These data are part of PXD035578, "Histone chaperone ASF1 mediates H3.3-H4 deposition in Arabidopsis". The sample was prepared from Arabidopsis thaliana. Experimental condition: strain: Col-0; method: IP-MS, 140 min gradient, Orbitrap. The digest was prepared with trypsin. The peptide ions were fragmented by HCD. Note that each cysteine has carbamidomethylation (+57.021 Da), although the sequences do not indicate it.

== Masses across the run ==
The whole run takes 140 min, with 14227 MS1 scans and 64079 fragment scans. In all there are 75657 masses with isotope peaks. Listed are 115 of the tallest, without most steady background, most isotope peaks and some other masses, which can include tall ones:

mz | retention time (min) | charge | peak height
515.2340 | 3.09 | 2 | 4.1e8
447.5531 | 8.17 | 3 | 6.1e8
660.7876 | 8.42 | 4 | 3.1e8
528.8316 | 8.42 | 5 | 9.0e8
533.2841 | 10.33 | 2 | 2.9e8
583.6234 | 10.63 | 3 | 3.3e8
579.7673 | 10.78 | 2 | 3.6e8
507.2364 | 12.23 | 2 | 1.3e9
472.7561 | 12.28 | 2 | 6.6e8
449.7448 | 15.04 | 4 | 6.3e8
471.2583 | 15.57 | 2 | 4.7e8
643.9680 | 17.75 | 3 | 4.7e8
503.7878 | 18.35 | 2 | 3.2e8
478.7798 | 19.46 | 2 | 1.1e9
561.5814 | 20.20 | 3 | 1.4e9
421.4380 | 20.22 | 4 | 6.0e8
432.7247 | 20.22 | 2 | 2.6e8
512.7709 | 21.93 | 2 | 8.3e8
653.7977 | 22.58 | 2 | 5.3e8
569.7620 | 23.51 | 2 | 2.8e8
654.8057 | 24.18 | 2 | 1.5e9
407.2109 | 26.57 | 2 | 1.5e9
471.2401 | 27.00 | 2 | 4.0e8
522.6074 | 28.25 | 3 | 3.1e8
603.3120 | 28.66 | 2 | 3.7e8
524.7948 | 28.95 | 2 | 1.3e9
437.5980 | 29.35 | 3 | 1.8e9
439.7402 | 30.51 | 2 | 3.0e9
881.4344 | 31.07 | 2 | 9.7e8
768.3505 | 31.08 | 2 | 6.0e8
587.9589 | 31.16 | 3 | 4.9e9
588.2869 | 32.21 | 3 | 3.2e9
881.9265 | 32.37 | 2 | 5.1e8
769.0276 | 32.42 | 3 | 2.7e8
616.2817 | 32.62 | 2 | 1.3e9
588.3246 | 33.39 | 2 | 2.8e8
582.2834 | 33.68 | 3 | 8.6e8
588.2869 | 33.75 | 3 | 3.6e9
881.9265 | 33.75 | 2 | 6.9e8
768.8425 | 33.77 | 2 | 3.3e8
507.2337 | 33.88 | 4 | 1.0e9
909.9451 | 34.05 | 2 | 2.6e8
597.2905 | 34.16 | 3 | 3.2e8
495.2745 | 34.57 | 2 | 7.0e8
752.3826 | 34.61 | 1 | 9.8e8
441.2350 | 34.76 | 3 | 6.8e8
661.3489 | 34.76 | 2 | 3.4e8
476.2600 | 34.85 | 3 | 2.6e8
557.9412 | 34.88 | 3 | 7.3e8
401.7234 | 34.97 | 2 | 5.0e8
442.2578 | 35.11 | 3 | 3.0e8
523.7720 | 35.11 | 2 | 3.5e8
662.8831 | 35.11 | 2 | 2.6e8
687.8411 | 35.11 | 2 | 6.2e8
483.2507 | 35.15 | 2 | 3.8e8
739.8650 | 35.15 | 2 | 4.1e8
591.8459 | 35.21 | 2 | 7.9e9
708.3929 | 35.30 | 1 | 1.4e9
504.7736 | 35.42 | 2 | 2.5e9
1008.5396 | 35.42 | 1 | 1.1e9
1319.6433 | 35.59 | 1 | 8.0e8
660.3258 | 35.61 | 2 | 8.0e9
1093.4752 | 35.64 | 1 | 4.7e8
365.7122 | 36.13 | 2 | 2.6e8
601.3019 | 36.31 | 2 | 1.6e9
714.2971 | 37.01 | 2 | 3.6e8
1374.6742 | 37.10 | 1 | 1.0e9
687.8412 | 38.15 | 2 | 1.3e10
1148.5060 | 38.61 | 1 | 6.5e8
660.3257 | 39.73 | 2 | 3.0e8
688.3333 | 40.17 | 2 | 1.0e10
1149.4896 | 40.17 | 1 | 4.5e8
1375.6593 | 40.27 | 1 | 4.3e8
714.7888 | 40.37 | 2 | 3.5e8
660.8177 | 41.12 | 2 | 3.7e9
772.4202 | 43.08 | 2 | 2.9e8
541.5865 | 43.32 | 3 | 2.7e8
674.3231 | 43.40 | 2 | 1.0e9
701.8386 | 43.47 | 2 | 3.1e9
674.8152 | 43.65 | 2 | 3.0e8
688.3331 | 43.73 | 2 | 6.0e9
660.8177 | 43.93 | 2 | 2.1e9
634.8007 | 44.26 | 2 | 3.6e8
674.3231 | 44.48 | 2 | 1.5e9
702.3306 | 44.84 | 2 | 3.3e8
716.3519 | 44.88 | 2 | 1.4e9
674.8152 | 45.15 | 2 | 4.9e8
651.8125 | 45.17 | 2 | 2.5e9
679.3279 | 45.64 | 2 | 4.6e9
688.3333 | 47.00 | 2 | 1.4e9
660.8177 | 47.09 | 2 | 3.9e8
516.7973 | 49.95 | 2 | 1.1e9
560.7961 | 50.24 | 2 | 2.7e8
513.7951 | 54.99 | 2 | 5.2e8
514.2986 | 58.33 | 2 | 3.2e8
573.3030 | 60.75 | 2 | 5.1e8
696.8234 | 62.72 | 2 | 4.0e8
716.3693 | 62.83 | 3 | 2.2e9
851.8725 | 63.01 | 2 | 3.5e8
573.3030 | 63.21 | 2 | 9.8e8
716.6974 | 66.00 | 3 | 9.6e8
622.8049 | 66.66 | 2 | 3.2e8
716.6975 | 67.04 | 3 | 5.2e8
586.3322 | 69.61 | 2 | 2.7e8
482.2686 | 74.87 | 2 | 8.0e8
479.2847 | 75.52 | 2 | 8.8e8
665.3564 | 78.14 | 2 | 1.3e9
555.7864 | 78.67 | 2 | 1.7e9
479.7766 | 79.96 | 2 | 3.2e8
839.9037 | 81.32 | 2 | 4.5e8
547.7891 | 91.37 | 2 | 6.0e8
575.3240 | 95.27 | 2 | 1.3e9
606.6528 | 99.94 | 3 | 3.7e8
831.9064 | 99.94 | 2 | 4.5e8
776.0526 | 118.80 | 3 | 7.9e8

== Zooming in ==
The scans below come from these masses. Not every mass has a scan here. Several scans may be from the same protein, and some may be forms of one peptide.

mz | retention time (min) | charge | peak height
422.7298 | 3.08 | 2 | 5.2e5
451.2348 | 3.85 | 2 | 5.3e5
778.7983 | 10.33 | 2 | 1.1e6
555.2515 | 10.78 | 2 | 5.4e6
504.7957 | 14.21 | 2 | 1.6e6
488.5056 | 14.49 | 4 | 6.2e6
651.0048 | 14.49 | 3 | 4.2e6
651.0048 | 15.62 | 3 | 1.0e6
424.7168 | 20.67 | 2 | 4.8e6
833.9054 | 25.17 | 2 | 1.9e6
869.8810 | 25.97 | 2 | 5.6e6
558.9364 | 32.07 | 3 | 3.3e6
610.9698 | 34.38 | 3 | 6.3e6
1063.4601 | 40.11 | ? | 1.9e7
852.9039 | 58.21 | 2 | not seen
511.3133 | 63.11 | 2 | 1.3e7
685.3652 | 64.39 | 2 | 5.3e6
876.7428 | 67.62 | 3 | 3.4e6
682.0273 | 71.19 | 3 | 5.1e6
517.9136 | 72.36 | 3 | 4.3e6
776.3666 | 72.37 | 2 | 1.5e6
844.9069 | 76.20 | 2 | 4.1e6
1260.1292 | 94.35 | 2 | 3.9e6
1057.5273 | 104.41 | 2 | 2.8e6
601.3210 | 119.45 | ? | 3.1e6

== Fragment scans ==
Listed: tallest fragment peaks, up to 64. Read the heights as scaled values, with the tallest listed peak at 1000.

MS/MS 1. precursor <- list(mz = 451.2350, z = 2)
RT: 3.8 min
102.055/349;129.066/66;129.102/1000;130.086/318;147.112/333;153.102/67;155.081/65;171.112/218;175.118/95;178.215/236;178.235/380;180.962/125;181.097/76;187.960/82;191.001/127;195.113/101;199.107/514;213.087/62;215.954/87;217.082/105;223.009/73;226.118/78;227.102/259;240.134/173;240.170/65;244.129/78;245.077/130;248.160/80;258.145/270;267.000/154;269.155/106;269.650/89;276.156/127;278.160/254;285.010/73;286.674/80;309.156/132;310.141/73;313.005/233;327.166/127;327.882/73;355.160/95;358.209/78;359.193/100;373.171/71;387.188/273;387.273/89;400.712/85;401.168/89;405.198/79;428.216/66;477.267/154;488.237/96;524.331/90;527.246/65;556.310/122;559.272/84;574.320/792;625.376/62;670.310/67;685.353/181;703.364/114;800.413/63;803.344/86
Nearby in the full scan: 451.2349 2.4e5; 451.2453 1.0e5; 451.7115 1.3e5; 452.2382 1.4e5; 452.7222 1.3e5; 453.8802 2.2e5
Identified fragments: y1 147.112, y2 248.160, y4 477.267, y5 574.320, y6 703.364, y7 800.413, y7^2 400.712, b2 199.107, y1-H2O 129.102, y1-NH3 130.086, y3-H2O 358.209, y3-NH3 359.193, y5-H2O 556.310, y6-H2O 685.353, b2-H2O 181.097, b3-H2O 310.141, a2 171.112, int(PTQ-H2O) 309.156, int(PTQ) 327.166, int(PTQT) 428.216, imm(E) 102.055
Peptide: TPEPTQTK
Conf.: confident, 99%
Competing matches: none in contention

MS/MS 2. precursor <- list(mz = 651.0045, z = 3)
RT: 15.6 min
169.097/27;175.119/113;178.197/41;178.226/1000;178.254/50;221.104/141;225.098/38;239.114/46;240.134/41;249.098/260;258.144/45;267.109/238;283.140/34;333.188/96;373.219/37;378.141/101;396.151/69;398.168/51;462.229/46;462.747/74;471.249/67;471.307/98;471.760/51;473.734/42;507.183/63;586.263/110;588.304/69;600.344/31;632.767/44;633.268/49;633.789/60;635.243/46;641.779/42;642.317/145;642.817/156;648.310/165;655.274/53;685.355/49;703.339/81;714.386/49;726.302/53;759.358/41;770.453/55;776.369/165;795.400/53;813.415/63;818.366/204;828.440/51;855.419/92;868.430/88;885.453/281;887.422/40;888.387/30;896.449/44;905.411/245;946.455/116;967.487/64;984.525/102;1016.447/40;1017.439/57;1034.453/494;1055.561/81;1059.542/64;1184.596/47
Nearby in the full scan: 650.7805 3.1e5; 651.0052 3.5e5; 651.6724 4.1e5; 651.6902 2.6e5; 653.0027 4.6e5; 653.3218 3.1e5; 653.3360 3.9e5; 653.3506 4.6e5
Identified fragments: y1 175.119, y4 471.307, y5 600.344, y6 714.386, y7 828.440, y8 885.453, y9 984.525, y10 1055.561, y11 1184.596, y16^2 855.419, b8 896.449, b9 967.487, y8-NH3 868.430, y12-NH3^2 648.310
Peptide: KLPANDQEAVGNNEPAKR
Conf.: confident, 99%
Competing matches: none in contention

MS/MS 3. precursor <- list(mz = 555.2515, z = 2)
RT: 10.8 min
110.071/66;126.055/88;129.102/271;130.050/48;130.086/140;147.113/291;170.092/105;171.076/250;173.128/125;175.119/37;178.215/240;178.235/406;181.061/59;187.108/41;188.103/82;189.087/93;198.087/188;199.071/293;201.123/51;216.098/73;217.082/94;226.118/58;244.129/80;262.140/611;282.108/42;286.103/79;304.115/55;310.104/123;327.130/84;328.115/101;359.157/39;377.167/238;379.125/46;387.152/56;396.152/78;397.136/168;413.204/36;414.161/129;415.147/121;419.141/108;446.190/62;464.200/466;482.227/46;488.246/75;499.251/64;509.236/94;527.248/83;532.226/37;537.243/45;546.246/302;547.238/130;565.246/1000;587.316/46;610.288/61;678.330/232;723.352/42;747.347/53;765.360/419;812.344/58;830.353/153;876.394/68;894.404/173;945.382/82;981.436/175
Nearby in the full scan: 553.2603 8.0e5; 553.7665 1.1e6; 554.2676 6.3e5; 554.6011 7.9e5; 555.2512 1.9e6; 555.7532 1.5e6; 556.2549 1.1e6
Identified fragments: y1 147.113, y2 262.140, y3 377.167, y4 464.200, y5 565.246, y6 678.330, y7 765.360, y8 894.404, y9 981.436, b2 216.098, y1-H2O 129.102, y1-NH3 130.086, y2-H2O 244.129, y3-H2O 359.157, y4-H2O 446.190, y5-H2O 547.238, y7-H2O 747.347, y8-H2O 876.394, b2-H2O 198.087, b2-NH3 199.071, b3-H2O 327.130, b3-NH3 328.115, b4-H2O 414.161, b4-NH3 415.147, b5-H2O 527.248, b8-H2O 830.353, b9-H2O 945.382, a2 188.103, precursor-H2O^2 546.246, int(TS-H2O) 171.076, int(SI-CO) 173.128, int(TS) 189.087, int(SI) 201.123, int(SE) 217.082, int(SES-H2O) 286.103, int(SES) 304.115, int(TSDD) 419.141
Peptide: QSESITSDDK
Conf.: confident, 99%
Competing matches: none in contention

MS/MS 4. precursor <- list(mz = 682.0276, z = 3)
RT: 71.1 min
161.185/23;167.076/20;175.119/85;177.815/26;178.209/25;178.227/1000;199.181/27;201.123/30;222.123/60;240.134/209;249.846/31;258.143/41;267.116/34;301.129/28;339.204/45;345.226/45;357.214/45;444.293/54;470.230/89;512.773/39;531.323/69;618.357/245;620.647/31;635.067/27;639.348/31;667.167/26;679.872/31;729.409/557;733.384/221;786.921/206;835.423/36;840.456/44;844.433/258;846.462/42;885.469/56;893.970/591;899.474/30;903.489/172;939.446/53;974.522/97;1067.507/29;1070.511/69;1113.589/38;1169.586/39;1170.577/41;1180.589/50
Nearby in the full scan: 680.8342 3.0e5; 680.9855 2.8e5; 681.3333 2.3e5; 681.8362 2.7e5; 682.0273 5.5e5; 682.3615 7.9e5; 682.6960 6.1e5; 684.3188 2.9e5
Identified fragments: y1 175.119, y3 345.226, y4 444.293, y5 531.323, y6 618.357, y7 733.384, y8 846.462, y9 903.489, y10 974.522, y13^2 679.872, y14^2 729.409, y15^2 786.921, y16^2 844.433, y17^2 893.970, b2 258.143, b3 357.214, y9-H2O 885.469, y16-H2O^2 835.423, b2-H2O 240.134, b3-H2O 339.204, b8-H2O 939.446, b8-H2O^2 470.230, b11-H2O 1180.589
Peptide: EKVDDVRDIAGLDSSVVAR
Conf.: confident, 99%
Competing matches: none in contention

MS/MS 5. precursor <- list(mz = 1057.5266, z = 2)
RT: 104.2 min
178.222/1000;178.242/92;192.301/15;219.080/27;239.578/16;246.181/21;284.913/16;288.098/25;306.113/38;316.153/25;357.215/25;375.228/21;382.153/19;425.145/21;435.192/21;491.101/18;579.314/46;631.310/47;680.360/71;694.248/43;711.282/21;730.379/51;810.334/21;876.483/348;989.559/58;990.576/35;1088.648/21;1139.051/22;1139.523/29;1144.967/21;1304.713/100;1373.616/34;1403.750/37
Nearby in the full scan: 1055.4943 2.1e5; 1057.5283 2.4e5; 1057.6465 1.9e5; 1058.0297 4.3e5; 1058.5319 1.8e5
Identified fragments: y2 246.181, y3 375.228, y5 579.314, y6 680.360, y8 876.483, y9 989.559, y10 1088.648, y12 1304.713, b3 306.113, b6 711.282, b7 810.334, y3-H2O 357.215, b3-H2O 288.098, b6-NH3 694.248, int(VSE) 316.153, int(PVTGFE) 631.310
Peptide: SAM[+15.9949]YNQVSEVIPVTGFEVK
Conf.: confident, 99%
Competing matches: none in contention

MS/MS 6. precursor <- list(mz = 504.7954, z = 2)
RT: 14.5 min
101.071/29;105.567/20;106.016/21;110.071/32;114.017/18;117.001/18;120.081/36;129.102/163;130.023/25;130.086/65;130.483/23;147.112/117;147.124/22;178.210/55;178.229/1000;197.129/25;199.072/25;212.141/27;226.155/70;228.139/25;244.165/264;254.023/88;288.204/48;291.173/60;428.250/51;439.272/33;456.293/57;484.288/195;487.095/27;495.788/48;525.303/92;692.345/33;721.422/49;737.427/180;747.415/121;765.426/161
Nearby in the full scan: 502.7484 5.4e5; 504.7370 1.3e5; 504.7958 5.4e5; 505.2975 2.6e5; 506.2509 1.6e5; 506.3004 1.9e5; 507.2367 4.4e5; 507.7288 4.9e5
Identified fragments: y1 147.112, y2 244.165, y4 428.250, y5 525.303, b4 484.288, b5^2 291.173, b7 765.426, y1-H2O 129.102, y1-NH3 130.086, y2-H2O 226.155, b7-H2O 747.415, a4 456.293, a7 737.427, precursor-H2O^2 495.788
Peptide: ERVVPPSPK
Conf.: confident, 98%
Competing matches: none in contention

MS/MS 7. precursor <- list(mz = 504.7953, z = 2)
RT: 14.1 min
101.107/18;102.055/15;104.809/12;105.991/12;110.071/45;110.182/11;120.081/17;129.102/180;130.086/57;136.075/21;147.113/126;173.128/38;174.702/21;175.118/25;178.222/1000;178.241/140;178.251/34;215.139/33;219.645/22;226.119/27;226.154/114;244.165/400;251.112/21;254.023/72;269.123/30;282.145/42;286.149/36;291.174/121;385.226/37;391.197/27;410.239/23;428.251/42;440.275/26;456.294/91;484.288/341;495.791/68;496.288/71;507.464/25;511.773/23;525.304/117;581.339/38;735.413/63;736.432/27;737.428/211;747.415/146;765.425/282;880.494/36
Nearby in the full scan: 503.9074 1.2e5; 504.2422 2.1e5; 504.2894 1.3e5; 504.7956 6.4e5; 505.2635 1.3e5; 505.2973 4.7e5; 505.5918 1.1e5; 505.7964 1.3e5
Same precursor as scan 6 and at about the same time. Recurring here: that scan's b4, b5^2, b7, y1, y2, y4 and y5.
Identified fragments: y1 147.113, y2 244.165, y4 428.251, y5 525.304, y8^2 440.275, b2 286.149, b4 484.288, b5 581.339, b5^2 291.174, b7 765.425, y1-H2O 129.102, y1-NH3 130.086, y2-H2O 226.154, y4-H2O 410.239, b2-NH3 269.123, b7-H2O 747.415, a1 102.055, a4 456.294, a7 737.428, precursor-H2O^2 495.791, int(PPS) 282.145, imm(K) 101.107, precursor-H2O^2 13C 496.288
Peptide: ERVVPPSPK
Conf.: confident, 99%
Competing matches: none in contention

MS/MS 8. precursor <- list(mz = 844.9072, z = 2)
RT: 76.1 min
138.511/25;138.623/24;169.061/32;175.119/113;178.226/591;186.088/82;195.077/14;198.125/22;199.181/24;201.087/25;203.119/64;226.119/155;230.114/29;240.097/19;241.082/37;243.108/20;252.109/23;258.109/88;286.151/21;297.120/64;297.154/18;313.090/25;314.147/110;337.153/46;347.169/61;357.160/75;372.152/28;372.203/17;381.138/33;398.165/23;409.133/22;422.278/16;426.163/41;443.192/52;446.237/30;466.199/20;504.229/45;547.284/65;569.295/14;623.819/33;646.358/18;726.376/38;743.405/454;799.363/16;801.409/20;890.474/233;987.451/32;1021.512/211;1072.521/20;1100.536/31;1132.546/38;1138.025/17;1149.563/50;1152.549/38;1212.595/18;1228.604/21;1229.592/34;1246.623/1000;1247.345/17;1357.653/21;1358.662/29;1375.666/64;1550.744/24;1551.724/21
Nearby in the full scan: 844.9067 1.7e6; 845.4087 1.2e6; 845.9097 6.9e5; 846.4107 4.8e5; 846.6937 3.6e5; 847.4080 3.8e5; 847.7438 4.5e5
Identified fragments: y1 175.119, y3 347.169, y4 446.237, y5 547.284, y6 646.358, y7 743.405, y7^2 372.203, y8 890.474, y9 1021.512, y10 1149.563, y11 1246.623, y11^2 623.819, y12 1375.666, b2 186.088, b3 314.147, b4 443.192, y7-NH3 726.376, y10-NH3 1132.546, y11-H2O 1228.604, y11-NH3 1229.592, y12-H2O 1357.653, b2-NH3 169.061, b3-NH3 297.120, b4-NH3 426.163, a3 286.151, int(PQ-CO) 198.125, int(PQ) 226.119, int(QE-CO) 230.114, int(QE-H2O) 240.097, int(NQ) 243.108, int(QE) 258.109, int(PQM) 357.160, int(NQE) 372.152, int(PQMF) 504.229, int(PVTVGD) 569.295, y12-H2O 13C 1358.662
Peptide: ANQEPQMFPVTVGDR
Conf.: confident, 99%
Competing matches: none in contention

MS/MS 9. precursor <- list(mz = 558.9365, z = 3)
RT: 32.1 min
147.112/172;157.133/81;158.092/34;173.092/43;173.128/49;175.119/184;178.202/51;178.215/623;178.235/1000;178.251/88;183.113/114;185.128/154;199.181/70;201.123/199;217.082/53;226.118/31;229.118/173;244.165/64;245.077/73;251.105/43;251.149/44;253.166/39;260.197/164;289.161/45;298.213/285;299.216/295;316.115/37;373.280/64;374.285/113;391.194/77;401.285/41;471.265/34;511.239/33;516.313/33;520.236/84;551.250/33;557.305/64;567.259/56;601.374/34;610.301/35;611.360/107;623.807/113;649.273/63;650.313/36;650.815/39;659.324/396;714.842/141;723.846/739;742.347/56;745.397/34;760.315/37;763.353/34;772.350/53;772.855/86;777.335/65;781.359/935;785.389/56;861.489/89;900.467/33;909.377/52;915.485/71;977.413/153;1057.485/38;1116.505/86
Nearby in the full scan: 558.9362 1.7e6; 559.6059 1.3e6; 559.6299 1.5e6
Identified fragments: y1 175.119, y3 391.194, y4 520.236, y5 649.273, y6 777.335, y8 977.413, y9^2 567.259, y10^2 623.807, y11^2 659.324, y12^2 723.846, y13^2 781.359, b2 229.118, y1-NH3 158.092, y6-NH3 760.315, y9-NH3 1116.505, y11-H2O^2 650.313, y11-NH3^2 650.815, y12-H2O^2 714.842, y13-H2O^2 772.350, y13-NH3^2 772.855, a2 201.123, int(AL-CO) 157.133, int(AL) 185.128, int(ES) 217.082, int(DE) 245.077, int(DEA) 316.115
Peptide: LDEALRAEQEESER
Conf.: confident, 99%
Competing matches: none in contention

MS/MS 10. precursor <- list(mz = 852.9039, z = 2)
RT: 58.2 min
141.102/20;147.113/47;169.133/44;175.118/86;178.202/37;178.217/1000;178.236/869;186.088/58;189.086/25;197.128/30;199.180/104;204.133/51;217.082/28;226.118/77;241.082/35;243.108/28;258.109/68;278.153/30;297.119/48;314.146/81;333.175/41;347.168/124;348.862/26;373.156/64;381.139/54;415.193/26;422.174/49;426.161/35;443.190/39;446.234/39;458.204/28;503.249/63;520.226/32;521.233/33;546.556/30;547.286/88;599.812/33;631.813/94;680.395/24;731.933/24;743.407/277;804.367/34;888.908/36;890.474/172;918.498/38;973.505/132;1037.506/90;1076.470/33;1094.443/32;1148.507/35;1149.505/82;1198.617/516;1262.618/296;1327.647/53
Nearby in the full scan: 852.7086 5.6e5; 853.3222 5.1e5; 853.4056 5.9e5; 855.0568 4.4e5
Relative to scan 8, the neutral mass is about 15.99 Da heavier. The peaks in common include scan 8's b3, b4, y1, y3, y4, y5, y7 and y8. Moved by the same mass, divided by the ion's charge: that scan's y9 to 1037.506, y11 to 1262.618, y11^2 to 631.813.
Identified fragments: y1 175.118, y3 347.168, y4 446.234, y5 547.286, y7 743.407, y8 890.474, y9 1037.506, y11 1262.618, y11^2 631.813, b2 186.088, b3 314.146, b4 443.190, y9-CH4SO 973.505, y11-CH4SO 1198.617, y11-CH4SO^2 599.812, b3-NH3 297.119, b4-NH3 426.161, a4 415.193, int(PQM[+15.9949]) 373.156, int(PQM[+15.9949]F) 520.226
Peptide: ANQEPQM[+15.9949]FPVTVGDR
Conf.: confident, 99%
Competing matches: none in contention

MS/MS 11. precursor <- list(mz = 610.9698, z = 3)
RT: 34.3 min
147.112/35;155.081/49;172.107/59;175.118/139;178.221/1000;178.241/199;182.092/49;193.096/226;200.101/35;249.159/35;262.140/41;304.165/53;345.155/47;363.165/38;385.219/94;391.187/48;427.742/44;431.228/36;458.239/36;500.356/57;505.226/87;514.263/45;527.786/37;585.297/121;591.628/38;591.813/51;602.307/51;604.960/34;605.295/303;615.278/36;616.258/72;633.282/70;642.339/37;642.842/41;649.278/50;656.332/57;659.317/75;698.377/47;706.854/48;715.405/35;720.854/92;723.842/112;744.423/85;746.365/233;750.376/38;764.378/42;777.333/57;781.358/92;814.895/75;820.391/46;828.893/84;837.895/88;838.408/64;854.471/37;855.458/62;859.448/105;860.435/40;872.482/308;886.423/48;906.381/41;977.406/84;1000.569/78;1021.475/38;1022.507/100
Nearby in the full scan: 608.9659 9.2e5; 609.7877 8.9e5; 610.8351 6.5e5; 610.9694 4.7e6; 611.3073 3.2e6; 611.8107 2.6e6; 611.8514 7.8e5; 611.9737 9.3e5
Against scan 9, this peptide measures about 156.10 Da heavier. Recurring here: scan 9's y1, y3, y5, y6, y8, y11^2, y12^2 and y13^2. Shifted by that mass: that scan's b2 to 385.219 (b3 here).
Identified fragments: y1 175.118, y2 304.165, y3 391.187, y5 649.278, y6 777.333, y7 906.381, y8 977.406, y11^2 659.317, y12^2 723.842, y13^2 781.358, y14^2 837.895, b3 385.219, b4 514.263, b5 585.297, b6 698.377, b7 854.471, b7^2 427.742, b9^2 527.786, b10^2 591.813, b11^2 656.332, b12^2 720.854, b13^2 764.378, b14^2 828.893, b14-NH3^2 820.391, precursor-H2O^3 604.960, precursor-NH3^3 605.295
Peptide: RLDEALRAEQEESER
Conf.: confident, 99%
Competing matches: none in contention

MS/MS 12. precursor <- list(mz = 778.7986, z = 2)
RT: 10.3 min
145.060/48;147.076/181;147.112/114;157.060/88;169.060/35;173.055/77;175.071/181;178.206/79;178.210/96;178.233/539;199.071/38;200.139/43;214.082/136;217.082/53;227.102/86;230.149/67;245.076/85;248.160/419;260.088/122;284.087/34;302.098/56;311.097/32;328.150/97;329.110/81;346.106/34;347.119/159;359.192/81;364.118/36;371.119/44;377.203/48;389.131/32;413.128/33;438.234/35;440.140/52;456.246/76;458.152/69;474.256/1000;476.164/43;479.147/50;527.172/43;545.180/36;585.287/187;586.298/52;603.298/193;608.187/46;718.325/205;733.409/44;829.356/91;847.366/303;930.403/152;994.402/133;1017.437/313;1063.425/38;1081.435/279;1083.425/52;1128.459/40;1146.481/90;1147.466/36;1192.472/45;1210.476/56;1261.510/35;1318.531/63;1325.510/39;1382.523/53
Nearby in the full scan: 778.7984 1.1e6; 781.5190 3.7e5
Identified fragments: y1 147.112, y2 248.160, y3 377.203, y4 474.256, y5 603.298, y6 718.325, y7 847.366, y8 994.402, y9 1081.435, y10 1210.476, y11 1325.510, y12 1382.523, b2 175.071, b4 347.119, b5 476.164, y2-H2O 230.149, y3-H2O 359.192, y4-H2O 456.246, y5-H2O 585.287, y7-H2O 829.356, y8-CH4SO 930.403, y9-CH4SO 1017.437, y9-H2O 1063.425, y10-CH4SO 1146.481, y10-H2O 1192.472, y11-CH4SO 1261.510, y12-CH4SO 1318.531, b2-H2O 157.060, b3-H2O 214.082, b4-H2O 329.110, b5-H2O 458.152, b6-H2O 545.180, a2 147.076, int(SG) 145.060, int(GD) 173.055, int(ES-H2O) 199.071, int(ES) 217.082, int(EP) 227.102, int(DE) 245.076, int(SGD) 260.088, int(GDE-H2O) 284.087, int(GDE) 302.098, int(PET) 328.150, int(ESM[+15.9949]-H2O) 346.106, int(ESM[+15.9949]) 364.118, int(SGDE) 389.131, int(DESM[+15.9949]) 479.147
Peptide: SSGDESM[+15.9949]EDEPETK
Conf.: confident, 99%
Competing matches: none in contention

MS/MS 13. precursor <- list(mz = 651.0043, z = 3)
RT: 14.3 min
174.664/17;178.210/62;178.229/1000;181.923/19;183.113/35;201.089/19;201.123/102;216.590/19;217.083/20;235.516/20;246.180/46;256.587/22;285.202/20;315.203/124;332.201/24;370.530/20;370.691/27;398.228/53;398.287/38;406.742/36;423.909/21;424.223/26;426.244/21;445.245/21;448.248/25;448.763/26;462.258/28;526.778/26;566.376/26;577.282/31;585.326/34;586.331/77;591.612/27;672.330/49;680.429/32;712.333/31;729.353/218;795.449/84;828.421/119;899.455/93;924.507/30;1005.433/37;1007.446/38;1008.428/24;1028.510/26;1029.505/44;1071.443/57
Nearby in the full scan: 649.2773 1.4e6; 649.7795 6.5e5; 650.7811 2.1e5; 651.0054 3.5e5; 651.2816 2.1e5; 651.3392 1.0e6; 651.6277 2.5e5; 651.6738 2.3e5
Identified fragments: y3 315.203, y6 672.330, y7 729.353, y8 828.421, y9 899.455, y10 1028.510, b2 285.202, b3 398.287, b5 566.376, b6 680.429, b7 795.449, b7^2 398.228, b8^2 462.258, b9^2 526.778, y2-NH3 201.123, y7-NH3 712.333, b6-NH3^2 332.201
Peptide: RKLPANDQEAVGNNEPAK
Conf.: confident, 99%
Competing matches: none in contention

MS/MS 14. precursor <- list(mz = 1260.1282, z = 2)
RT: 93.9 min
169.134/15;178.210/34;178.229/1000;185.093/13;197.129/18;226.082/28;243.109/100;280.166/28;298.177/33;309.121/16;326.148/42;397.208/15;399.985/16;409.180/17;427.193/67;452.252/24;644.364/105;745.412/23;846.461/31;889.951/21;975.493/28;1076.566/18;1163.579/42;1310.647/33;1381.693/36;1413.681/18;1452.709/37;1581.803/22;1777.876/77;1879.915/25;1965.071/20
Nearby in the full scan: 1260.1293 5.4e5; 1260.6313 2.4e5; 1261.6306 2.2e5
Identified fragments: y6 644.364, y7 745.412, y8 846.461, y9 975.493, y10 1076.566, y11 1163.579, y12 1310.647, y13 1381.693, y14 1452.709, y17 1777.876, b2 243.109, b2-NH3 226.082, b3-H2O 326.148, b4-H2O 427.193, int(TPV-H2O) 280.166, int(TPV) 298.177, int(PVEA) 397.208
Peptide: NQTTPVTPVEAAFSTETTPVTAEK
Conf.: probable, 90%
Competing matches: none in contention

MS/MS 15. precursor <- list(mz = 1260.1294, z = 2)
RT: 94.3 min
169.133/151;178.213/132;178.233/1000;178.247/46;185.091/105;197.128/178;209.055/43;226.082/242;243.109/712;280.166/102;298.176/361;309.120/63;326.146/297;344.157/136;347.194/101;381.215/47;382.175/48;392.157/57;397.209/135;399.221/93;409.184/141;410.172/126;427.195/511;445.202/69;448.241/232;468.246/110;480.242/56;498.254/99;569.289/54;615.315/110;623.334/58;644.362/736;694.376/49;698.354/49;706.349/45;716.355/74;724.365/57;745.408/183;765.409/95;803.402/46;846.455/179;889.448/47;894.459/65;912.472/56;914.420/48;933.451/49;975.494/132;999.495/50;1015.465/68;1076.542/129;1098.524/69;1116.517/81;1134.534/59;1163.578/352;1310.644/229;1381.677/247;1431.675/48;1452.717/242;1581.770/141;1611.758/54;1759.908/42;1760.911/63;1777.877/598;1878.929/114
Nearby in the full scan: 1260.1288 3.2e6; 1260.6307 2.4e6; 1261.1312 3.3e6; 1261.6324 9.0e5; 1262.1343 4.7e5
The same precursor as scan 14 and at about the same time. The peaks in common include that scan's y8, y9, y10, y11, y12, y13, y14 and y17.
Identified fragments: y3 347.194, y4 448.241, y6 644.362, y7 745.408, y8 846.455, y9 975.494, y10 1076.542, y11 1163.578, y12 1310.644, y13 1381.677, y14 1452.717, y15 1581.770, y17 1777.877, y17^2 889.448, y18 1878.929, b2 243.109, b3 344.157, b4 445.202, b2-NH3 226.082, b3-H2O 326.146, b4-H2O 427.195, b7-H2O 724.365, int(PV-CO) 169.133, int(PV) 197.128, int(TPV-H2O) 280.166, int(TPV) 298.176, int(PVEA) 397.209, int(TTPV) 399.221, int(PVEAA) 468.246, int(PVTAE) 498.254, int(PVEAAF) 615.315, int(PVTPVE) 623.334
Peptide: NQTTPVTPVEAAFSTETTPVTAEK
Conf.: confident, 99%
Competing matches: none in contention

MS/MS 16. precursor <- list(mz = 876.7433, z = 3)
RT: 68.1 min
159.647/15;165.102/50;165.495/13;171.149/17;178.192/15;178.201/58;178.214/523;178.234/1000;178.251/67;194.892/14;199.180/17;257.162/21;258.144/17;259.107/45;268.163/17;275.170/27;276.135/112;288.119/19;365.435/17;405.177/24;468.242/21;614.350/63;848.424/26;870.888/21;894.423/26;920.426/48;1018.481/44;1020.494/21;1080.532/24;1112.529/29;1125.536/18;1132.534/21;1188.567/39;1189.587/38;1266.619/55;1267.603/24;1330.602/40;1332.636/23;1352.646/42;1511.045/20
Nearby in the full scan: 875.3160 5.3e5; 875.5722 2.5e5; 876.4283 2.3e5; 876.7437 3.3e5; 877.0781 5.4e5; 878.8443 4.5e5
Identified fragments: y2 275.170, y5 614.350, y11 1330.602, y15^2 870.888, y16^2 920.426, y18^2 1020.494, y20^2 1112.529, b2 276.135, b3 405.177, y2-H2O 257.162, y2-NH3 258.144, y11-CH4SO 1266.619, y20-CH4SO^2 1080.532, b2-NH3 259.107
Peptide: FQEPSTVVGESHPM[+15.9949]DVEEPLEQK
Conf.: probable, 90%
Competing matches: none in contention

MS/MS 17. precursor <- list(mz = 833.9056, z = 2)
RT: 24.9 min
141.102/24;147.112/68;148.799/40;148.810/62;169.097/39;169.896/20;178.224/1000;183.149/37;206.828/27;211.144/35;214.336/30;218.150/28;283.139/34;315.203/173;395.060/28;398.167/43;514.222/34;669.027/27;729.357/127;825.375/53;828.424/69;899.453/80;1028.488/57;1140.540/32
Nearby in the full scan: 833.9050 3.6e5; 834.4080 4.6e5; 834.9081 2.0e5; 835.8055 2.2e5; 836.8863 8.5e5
Relative to scan 13, this peptide measures about 284.19 Da lighter. Shared peaks include that scan's y3, y7, y8, y9 and y10.
Identified fragments: y1 147.112, y2 218.150, y3 315.203, y7 729.357, y8 828.424, y9 899.453, y10 1028.488, b2 211.144, a2 183.149, int(PAN) 283.139, int(PAND) 398.167
Peptide: LPANDQEAVGNNEPAK
Conf.: confident, 99%
Competing matches: none in contention

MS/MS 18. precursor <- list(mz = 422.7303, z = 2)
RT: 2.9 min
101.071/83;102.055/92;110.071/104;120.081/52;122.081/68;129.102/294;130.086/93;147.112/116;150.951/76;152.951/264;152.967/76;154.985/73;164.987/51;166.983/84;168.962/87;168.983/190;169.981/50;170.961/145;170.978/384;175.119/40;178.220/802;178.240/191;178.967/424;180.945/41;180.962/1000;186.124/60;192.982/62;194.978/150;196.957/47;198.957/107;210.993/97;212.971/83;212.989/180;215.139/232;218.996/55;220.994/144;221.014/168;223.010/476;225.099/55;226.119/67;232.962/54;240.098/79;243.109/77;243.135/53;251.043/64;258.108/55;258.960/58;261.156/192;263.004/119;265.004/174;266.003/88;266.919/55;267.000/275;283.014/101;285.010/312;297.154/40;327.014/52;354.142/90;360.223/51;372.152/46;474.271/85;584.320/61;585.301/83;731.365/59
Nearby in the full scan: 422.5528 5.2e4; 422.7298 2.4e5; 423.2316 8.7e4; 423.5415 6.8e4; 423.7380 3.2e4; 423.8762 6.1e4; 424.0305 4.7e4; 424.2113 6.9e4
Identified fragments: y1 147.112, y2 261.156, y3 360.223, y4 474.271, y6 731.365, b2 243.135, y1-H2O 129.102, y1-NH3 130.086, y5-NH3 585.301, a2 215.139, imm(Q) 101.071, imm(E) 102.055
Peptide: LEQNVNK
Conf.: probable, 90%
Competing matches: none in contention

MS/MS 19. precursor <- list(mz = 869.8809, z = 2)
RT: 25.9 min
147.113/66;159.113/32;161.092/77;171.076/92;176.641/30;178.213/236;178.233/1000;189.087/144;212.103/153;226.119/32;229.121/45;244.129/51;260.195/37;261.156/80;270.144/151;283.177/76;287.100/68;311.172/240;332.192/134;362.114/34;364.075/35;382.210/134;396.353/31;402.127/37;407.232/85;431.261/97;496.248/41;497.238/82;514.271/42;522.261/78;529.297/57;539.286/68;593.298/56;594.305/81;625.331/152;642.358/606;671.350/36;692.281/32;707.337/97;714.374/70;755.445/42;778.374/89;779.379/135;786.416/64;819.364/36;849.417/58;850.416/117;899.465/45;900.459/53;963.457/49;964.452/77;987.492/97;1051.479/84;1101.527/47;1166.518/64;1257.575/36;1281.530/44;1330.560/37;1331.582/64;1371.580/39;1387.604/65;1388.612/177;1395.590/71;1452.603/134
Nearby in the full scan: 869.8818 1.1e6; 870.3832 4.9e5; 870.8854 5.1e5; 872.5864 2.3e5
Identified fragments: y1 147.113, y2 260.195, y3 407.232, y4 522.261, y5 593.298, y6 707.337, y7 778.374, y8 849.417, y9 963.457, y17^2 819.364, b2 189.087, y5-CH4SO 529.297, y7-CH4SO 714.374, y15-CH4SO 1387.604, b2-H2O 171.076, b3-H2O 270.144, a2 161.092
Peptide: TSVGGGDDSNAANADM[+15.9949]IK
Conf.: confident, 99%
Competing matches: none in contention

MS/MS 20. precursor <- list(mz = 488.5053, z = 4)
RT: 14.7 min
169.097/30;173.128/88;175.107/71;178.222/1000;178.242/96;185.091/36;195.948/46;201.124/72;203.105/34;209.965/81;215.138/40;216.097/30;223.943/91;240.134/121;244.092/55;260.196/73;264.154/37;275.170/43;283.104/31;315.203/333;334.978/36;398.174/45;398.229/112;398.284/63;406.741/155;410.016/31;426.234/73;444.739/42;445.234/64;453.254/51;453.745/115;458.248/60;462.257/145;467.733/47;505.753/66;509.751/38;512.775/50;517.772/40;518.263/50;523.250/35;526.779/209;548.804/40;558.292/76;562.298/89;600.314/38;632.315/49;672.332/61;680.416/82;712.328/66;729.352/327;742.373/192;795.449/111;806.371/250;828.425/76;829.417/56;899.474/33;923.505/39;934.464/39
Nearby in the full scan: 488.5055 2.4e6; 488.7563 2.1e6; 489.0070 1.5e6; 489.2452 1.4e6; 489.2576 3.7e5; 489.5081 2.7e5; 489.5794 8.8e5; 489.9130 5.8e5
Same neutral mass as scan 13, at another charge and at about the same time. Shared peaks include that scan's b7^2, b8^2, b9^2, y3, y6, y7, y8 and y9.
Identified fragments: y3 315.203, y5 558.292, y6 672.332, y7 729.352, y8 828.425, y9 899.474, b3 398.284, b6 680.416, b7 795.449, b7^2 398.229, b8 923.505, b8^2 462.257, b9^2 526.779, b10^2 562.298, y2-NH3 201.124, y4-H2O 426.234, y7-NH3 712.328, y10-H2O^2 505.753, b8-H2O^2 453.254, b8-NH3^2 453.745, b9-H2O^2 517.772, b9-NH3^2 518.263, int(PA) 169.097, int(DQ-CO) 216.097, int(DQ) 244.092
Peptide: RKLPANDQEAVGNNEPAK
Conf.: confident, 99%
Competing matches: none in contention

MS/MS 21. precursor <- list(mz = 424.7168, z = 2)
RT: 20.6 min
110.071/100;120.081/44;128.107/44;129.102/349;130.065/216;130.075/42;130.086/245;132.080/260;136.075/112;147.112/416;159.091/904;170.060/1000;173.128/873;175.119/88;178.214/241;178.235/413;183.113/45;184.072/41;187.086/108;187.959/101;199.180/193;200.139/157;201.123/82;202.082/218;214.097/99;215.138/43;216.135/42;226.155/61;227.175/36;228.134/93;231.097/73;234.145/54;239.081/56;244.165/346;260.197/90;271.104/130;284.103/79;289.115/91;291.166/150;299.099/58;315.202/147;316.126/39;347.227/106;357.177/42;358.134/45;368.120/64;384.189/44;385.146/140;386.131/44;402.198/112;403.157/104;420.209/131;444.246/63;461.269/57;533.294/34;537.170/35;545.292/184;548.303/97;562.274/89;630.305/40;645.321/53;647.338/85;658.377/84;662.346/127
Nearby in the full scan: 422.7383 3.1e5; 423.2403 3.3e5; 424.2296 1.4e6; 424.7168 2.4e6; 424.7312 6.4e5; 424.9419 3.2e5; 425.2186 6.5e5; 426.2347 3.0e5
Identified fragments: y1 147.112, y2 260.197, y3 347.227, y4 461.269, y5 548.303, y6 662.346, y1-H2O 129.102, y1-NH3 130.086, y4-NH3 444.246, y6-NH3 645.321, b2-NH3 284.103, int(SNS-H2O) 271.104, int(SNS) 289.115, int(NSN) 316.126, int(SNSI) 402.198, int(NSNS) 403.157, imm(W) 159.091
Peptide: WNSNSIK
Conf.: confident, 99%
Competing matches: none in contention

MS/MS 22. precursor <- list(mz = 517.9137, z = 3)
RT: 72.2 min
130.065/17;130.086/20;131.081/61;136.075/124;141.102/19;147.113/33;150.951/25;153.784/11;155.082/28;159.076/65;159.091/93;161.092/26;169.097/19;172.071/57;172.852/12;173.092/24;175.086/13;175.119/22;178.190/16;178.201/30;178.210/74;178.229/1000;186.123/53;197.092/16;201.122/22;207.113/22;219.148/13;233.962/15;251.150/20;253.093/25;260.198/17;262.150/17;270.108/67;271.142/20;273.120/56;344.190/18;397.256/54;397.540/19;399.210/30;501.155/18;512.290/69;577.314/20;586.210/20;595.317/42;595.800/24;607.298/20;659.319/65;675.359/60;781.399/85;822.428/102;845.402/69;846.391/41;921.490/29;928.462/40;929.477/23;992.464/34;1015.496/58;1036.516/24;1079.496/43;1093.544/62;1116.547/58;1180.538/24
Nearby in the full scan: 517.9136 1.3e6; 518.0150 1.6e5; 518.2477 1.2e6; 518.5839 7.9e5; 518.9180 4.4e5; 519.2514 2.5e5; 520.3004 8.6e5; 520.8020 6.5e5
Identified fragments: y1 147.113, y2 260.198, y3 397.256, y4 512.290, y5 659.319, y6 845.402, y7 992.464, y8 1079.496, y9 1180.538, b2 159.076, b3 273.120, y1-NH3 130.086, y5-CH4SO 595.317, y6-CH4SO 781.399, y7-CH4SO 928.462, y8-CH4SO 1015.496, y9-CH4SO 1116.547, a2 131.081, int(GNV) 271.142, int(WM[+15.9949]DH) 586.210, imm(W) 159.091
Peptide: TGNVTSFWM[+15.9949]DHIK
Conf.: confident, 99%
Competing matches: none in contention

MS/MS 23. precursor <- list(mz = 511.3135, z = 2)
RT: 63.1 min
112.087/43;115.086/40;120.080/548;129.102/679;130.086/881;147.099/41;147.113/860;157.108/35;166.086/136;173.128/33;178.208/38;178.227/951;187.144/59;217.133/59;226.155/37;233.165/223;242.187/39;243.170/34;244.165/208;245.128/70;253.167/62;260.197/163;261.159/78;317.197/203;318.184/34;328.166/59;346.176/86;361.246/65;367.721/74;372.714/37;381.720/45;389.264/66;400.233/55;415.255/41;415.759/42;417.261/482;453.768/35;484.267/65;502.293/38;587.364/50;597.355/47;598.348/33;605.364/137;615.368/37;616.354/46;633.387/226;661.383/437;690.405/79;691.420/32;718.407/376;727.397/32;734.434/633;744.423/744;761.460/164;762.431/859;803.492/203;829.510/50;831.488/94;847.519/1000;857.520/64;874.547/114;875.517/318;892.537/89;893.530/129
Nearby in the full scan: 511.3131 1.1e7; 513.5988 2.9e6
Identified fragments: y1 147.113, y2 260.197, y3 361.246, y5 605.364, y6 761.460, y7 874.547, b2 261.159, b3 417.261, b5 661.383, b6 762.431, b6^2 381.720, b7 875.517, y1-H2O 129.102, y1-NH3 130.086, y2-H2O 242.187, y2-NH3 243.170, y5-H2O 587.364, y7-NH3 857.520, b3-NH3 400.233, b6-H2O 744.423, b6-H2O^2 372.714, a2 233.165, a3 389.264, a5 633.387, a6 734.434, a7 847.519, int(PF-CO) 217.133, int(PF) 245.128, int(PFT-H2O) 328.166, int(PFT) 346.176, imm(R-NH3) 112.087, imm(F) 120.080
Peptide: FLRPFTLK
Conf.: confident, 99%
Competing matches: none in contention

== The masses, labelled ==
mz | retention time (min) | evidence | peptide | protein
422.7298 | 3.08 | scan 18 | LEQNVNK | SAP domain-containing protein (A0A178V0X9)
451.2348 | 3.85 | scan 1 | TPEPTQTK | SAP domain-containing protein (A0A178V0X9)
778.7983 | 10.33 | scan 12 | SSGDESM[+15.9949]EDEPETK | SAP domain-containing protein (A0A178V0X9)
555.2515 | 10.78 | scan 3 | QSESITSDDK | SAP domain-containing protein (A0A178V0X9)
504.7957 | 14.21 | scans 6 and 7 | ERVVPPSPK | SAP domain-containing protein (A0A178V0X9)
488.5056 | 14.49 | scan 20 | RKLPANDQEAVGNNEPAK | SAP domain-containing protein (A0A178V0X9)
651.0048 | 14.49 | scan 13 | RKLPANDQEAVGNNEPAK | SAP domain-containing protein (A0A178V0X9)
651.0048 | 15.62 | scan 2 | KLPANDQEAVGNNEPAKR | SAP domain-containing protein (A0A178V0X9)
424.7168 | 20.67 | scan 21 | WNSNSIK | SAP domain-containing protein (A0A178V0X9)
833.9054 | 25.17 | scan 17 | LPANDQEAVGNNEPAK | SAP domain-containing protein (A0A178V0X9)
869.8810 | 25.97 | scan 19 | TSVGGGDDSNAANADM[+15.9949]IK | SAP domain-containing protein (A0A178V0X9)
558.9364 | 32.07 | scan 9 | LDEALRAEQEESER | SAP domain-containing protein (A0A178V0X9)
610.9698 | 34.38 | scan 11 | RLDEALRAEQEESER | SAP domain-containing protein (A0A178V0X9)
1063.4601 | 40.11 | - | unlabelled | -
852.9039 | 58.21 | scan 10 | ANQEPQM[+15.9949]FPVTVGDR | SAP domain-containing protein (A0A178V0X9)
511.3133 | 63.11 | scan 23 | FLRPFTLK | SAP domain-containing protein (A0A178V0X9)
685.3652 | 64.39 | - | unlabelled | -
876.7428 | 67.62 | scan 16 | FQEPSTVVGESHPM[+15.9949]DVEEPLEQK | SAP domain-containing protein (A0A178V0X9)
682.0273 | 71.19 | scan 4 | EKVDDVRDIAGLDSSVVAR | SAP domain-containing protein (A0A178V0X9)
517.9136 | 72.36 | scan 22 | TGNVTSFWM[+15.9949]DHIK | SAP domain-containing protein (A0A178V0X9)
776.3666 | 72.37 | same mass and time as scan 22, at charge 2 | TGNVTSFWM[+15.9949]DHIK | SAP domain-containing protein (A0A178V0X9)
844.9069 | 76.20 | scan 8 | ANQEPQMFPVTVGDR | SAP domain-containing protein (A0A178V0X9)
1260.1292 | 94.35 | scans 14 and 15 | NQTTPVTPVEAAFSTETTPVTAEK | SAP domain-containing protein (A0A178V0X9)
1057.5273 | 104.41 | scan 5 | SAM[+15.9949]YNQVSEVIPVTGFEVK | SAP domain-containing protein (A0A178V0X9)
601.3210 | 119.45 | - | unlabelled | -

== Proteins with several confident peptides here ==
- Scans 1, 2, 3, 4, 5, 6, 7, 8, 9, 10, 11, 12, 13, 14, 15, 16, 17, 18, 19, 20, 21, 22 and 23: 19 peptides of SAP domain-containing protein (AXX17_At4g45060, A0A178V0X9). These scans cover residues 43-57, 69-115, 150-168, 208-226, 254-301, 319-342, 379-397, 400-406, 445-453, 464-471 and 480-492 of its 635 residues.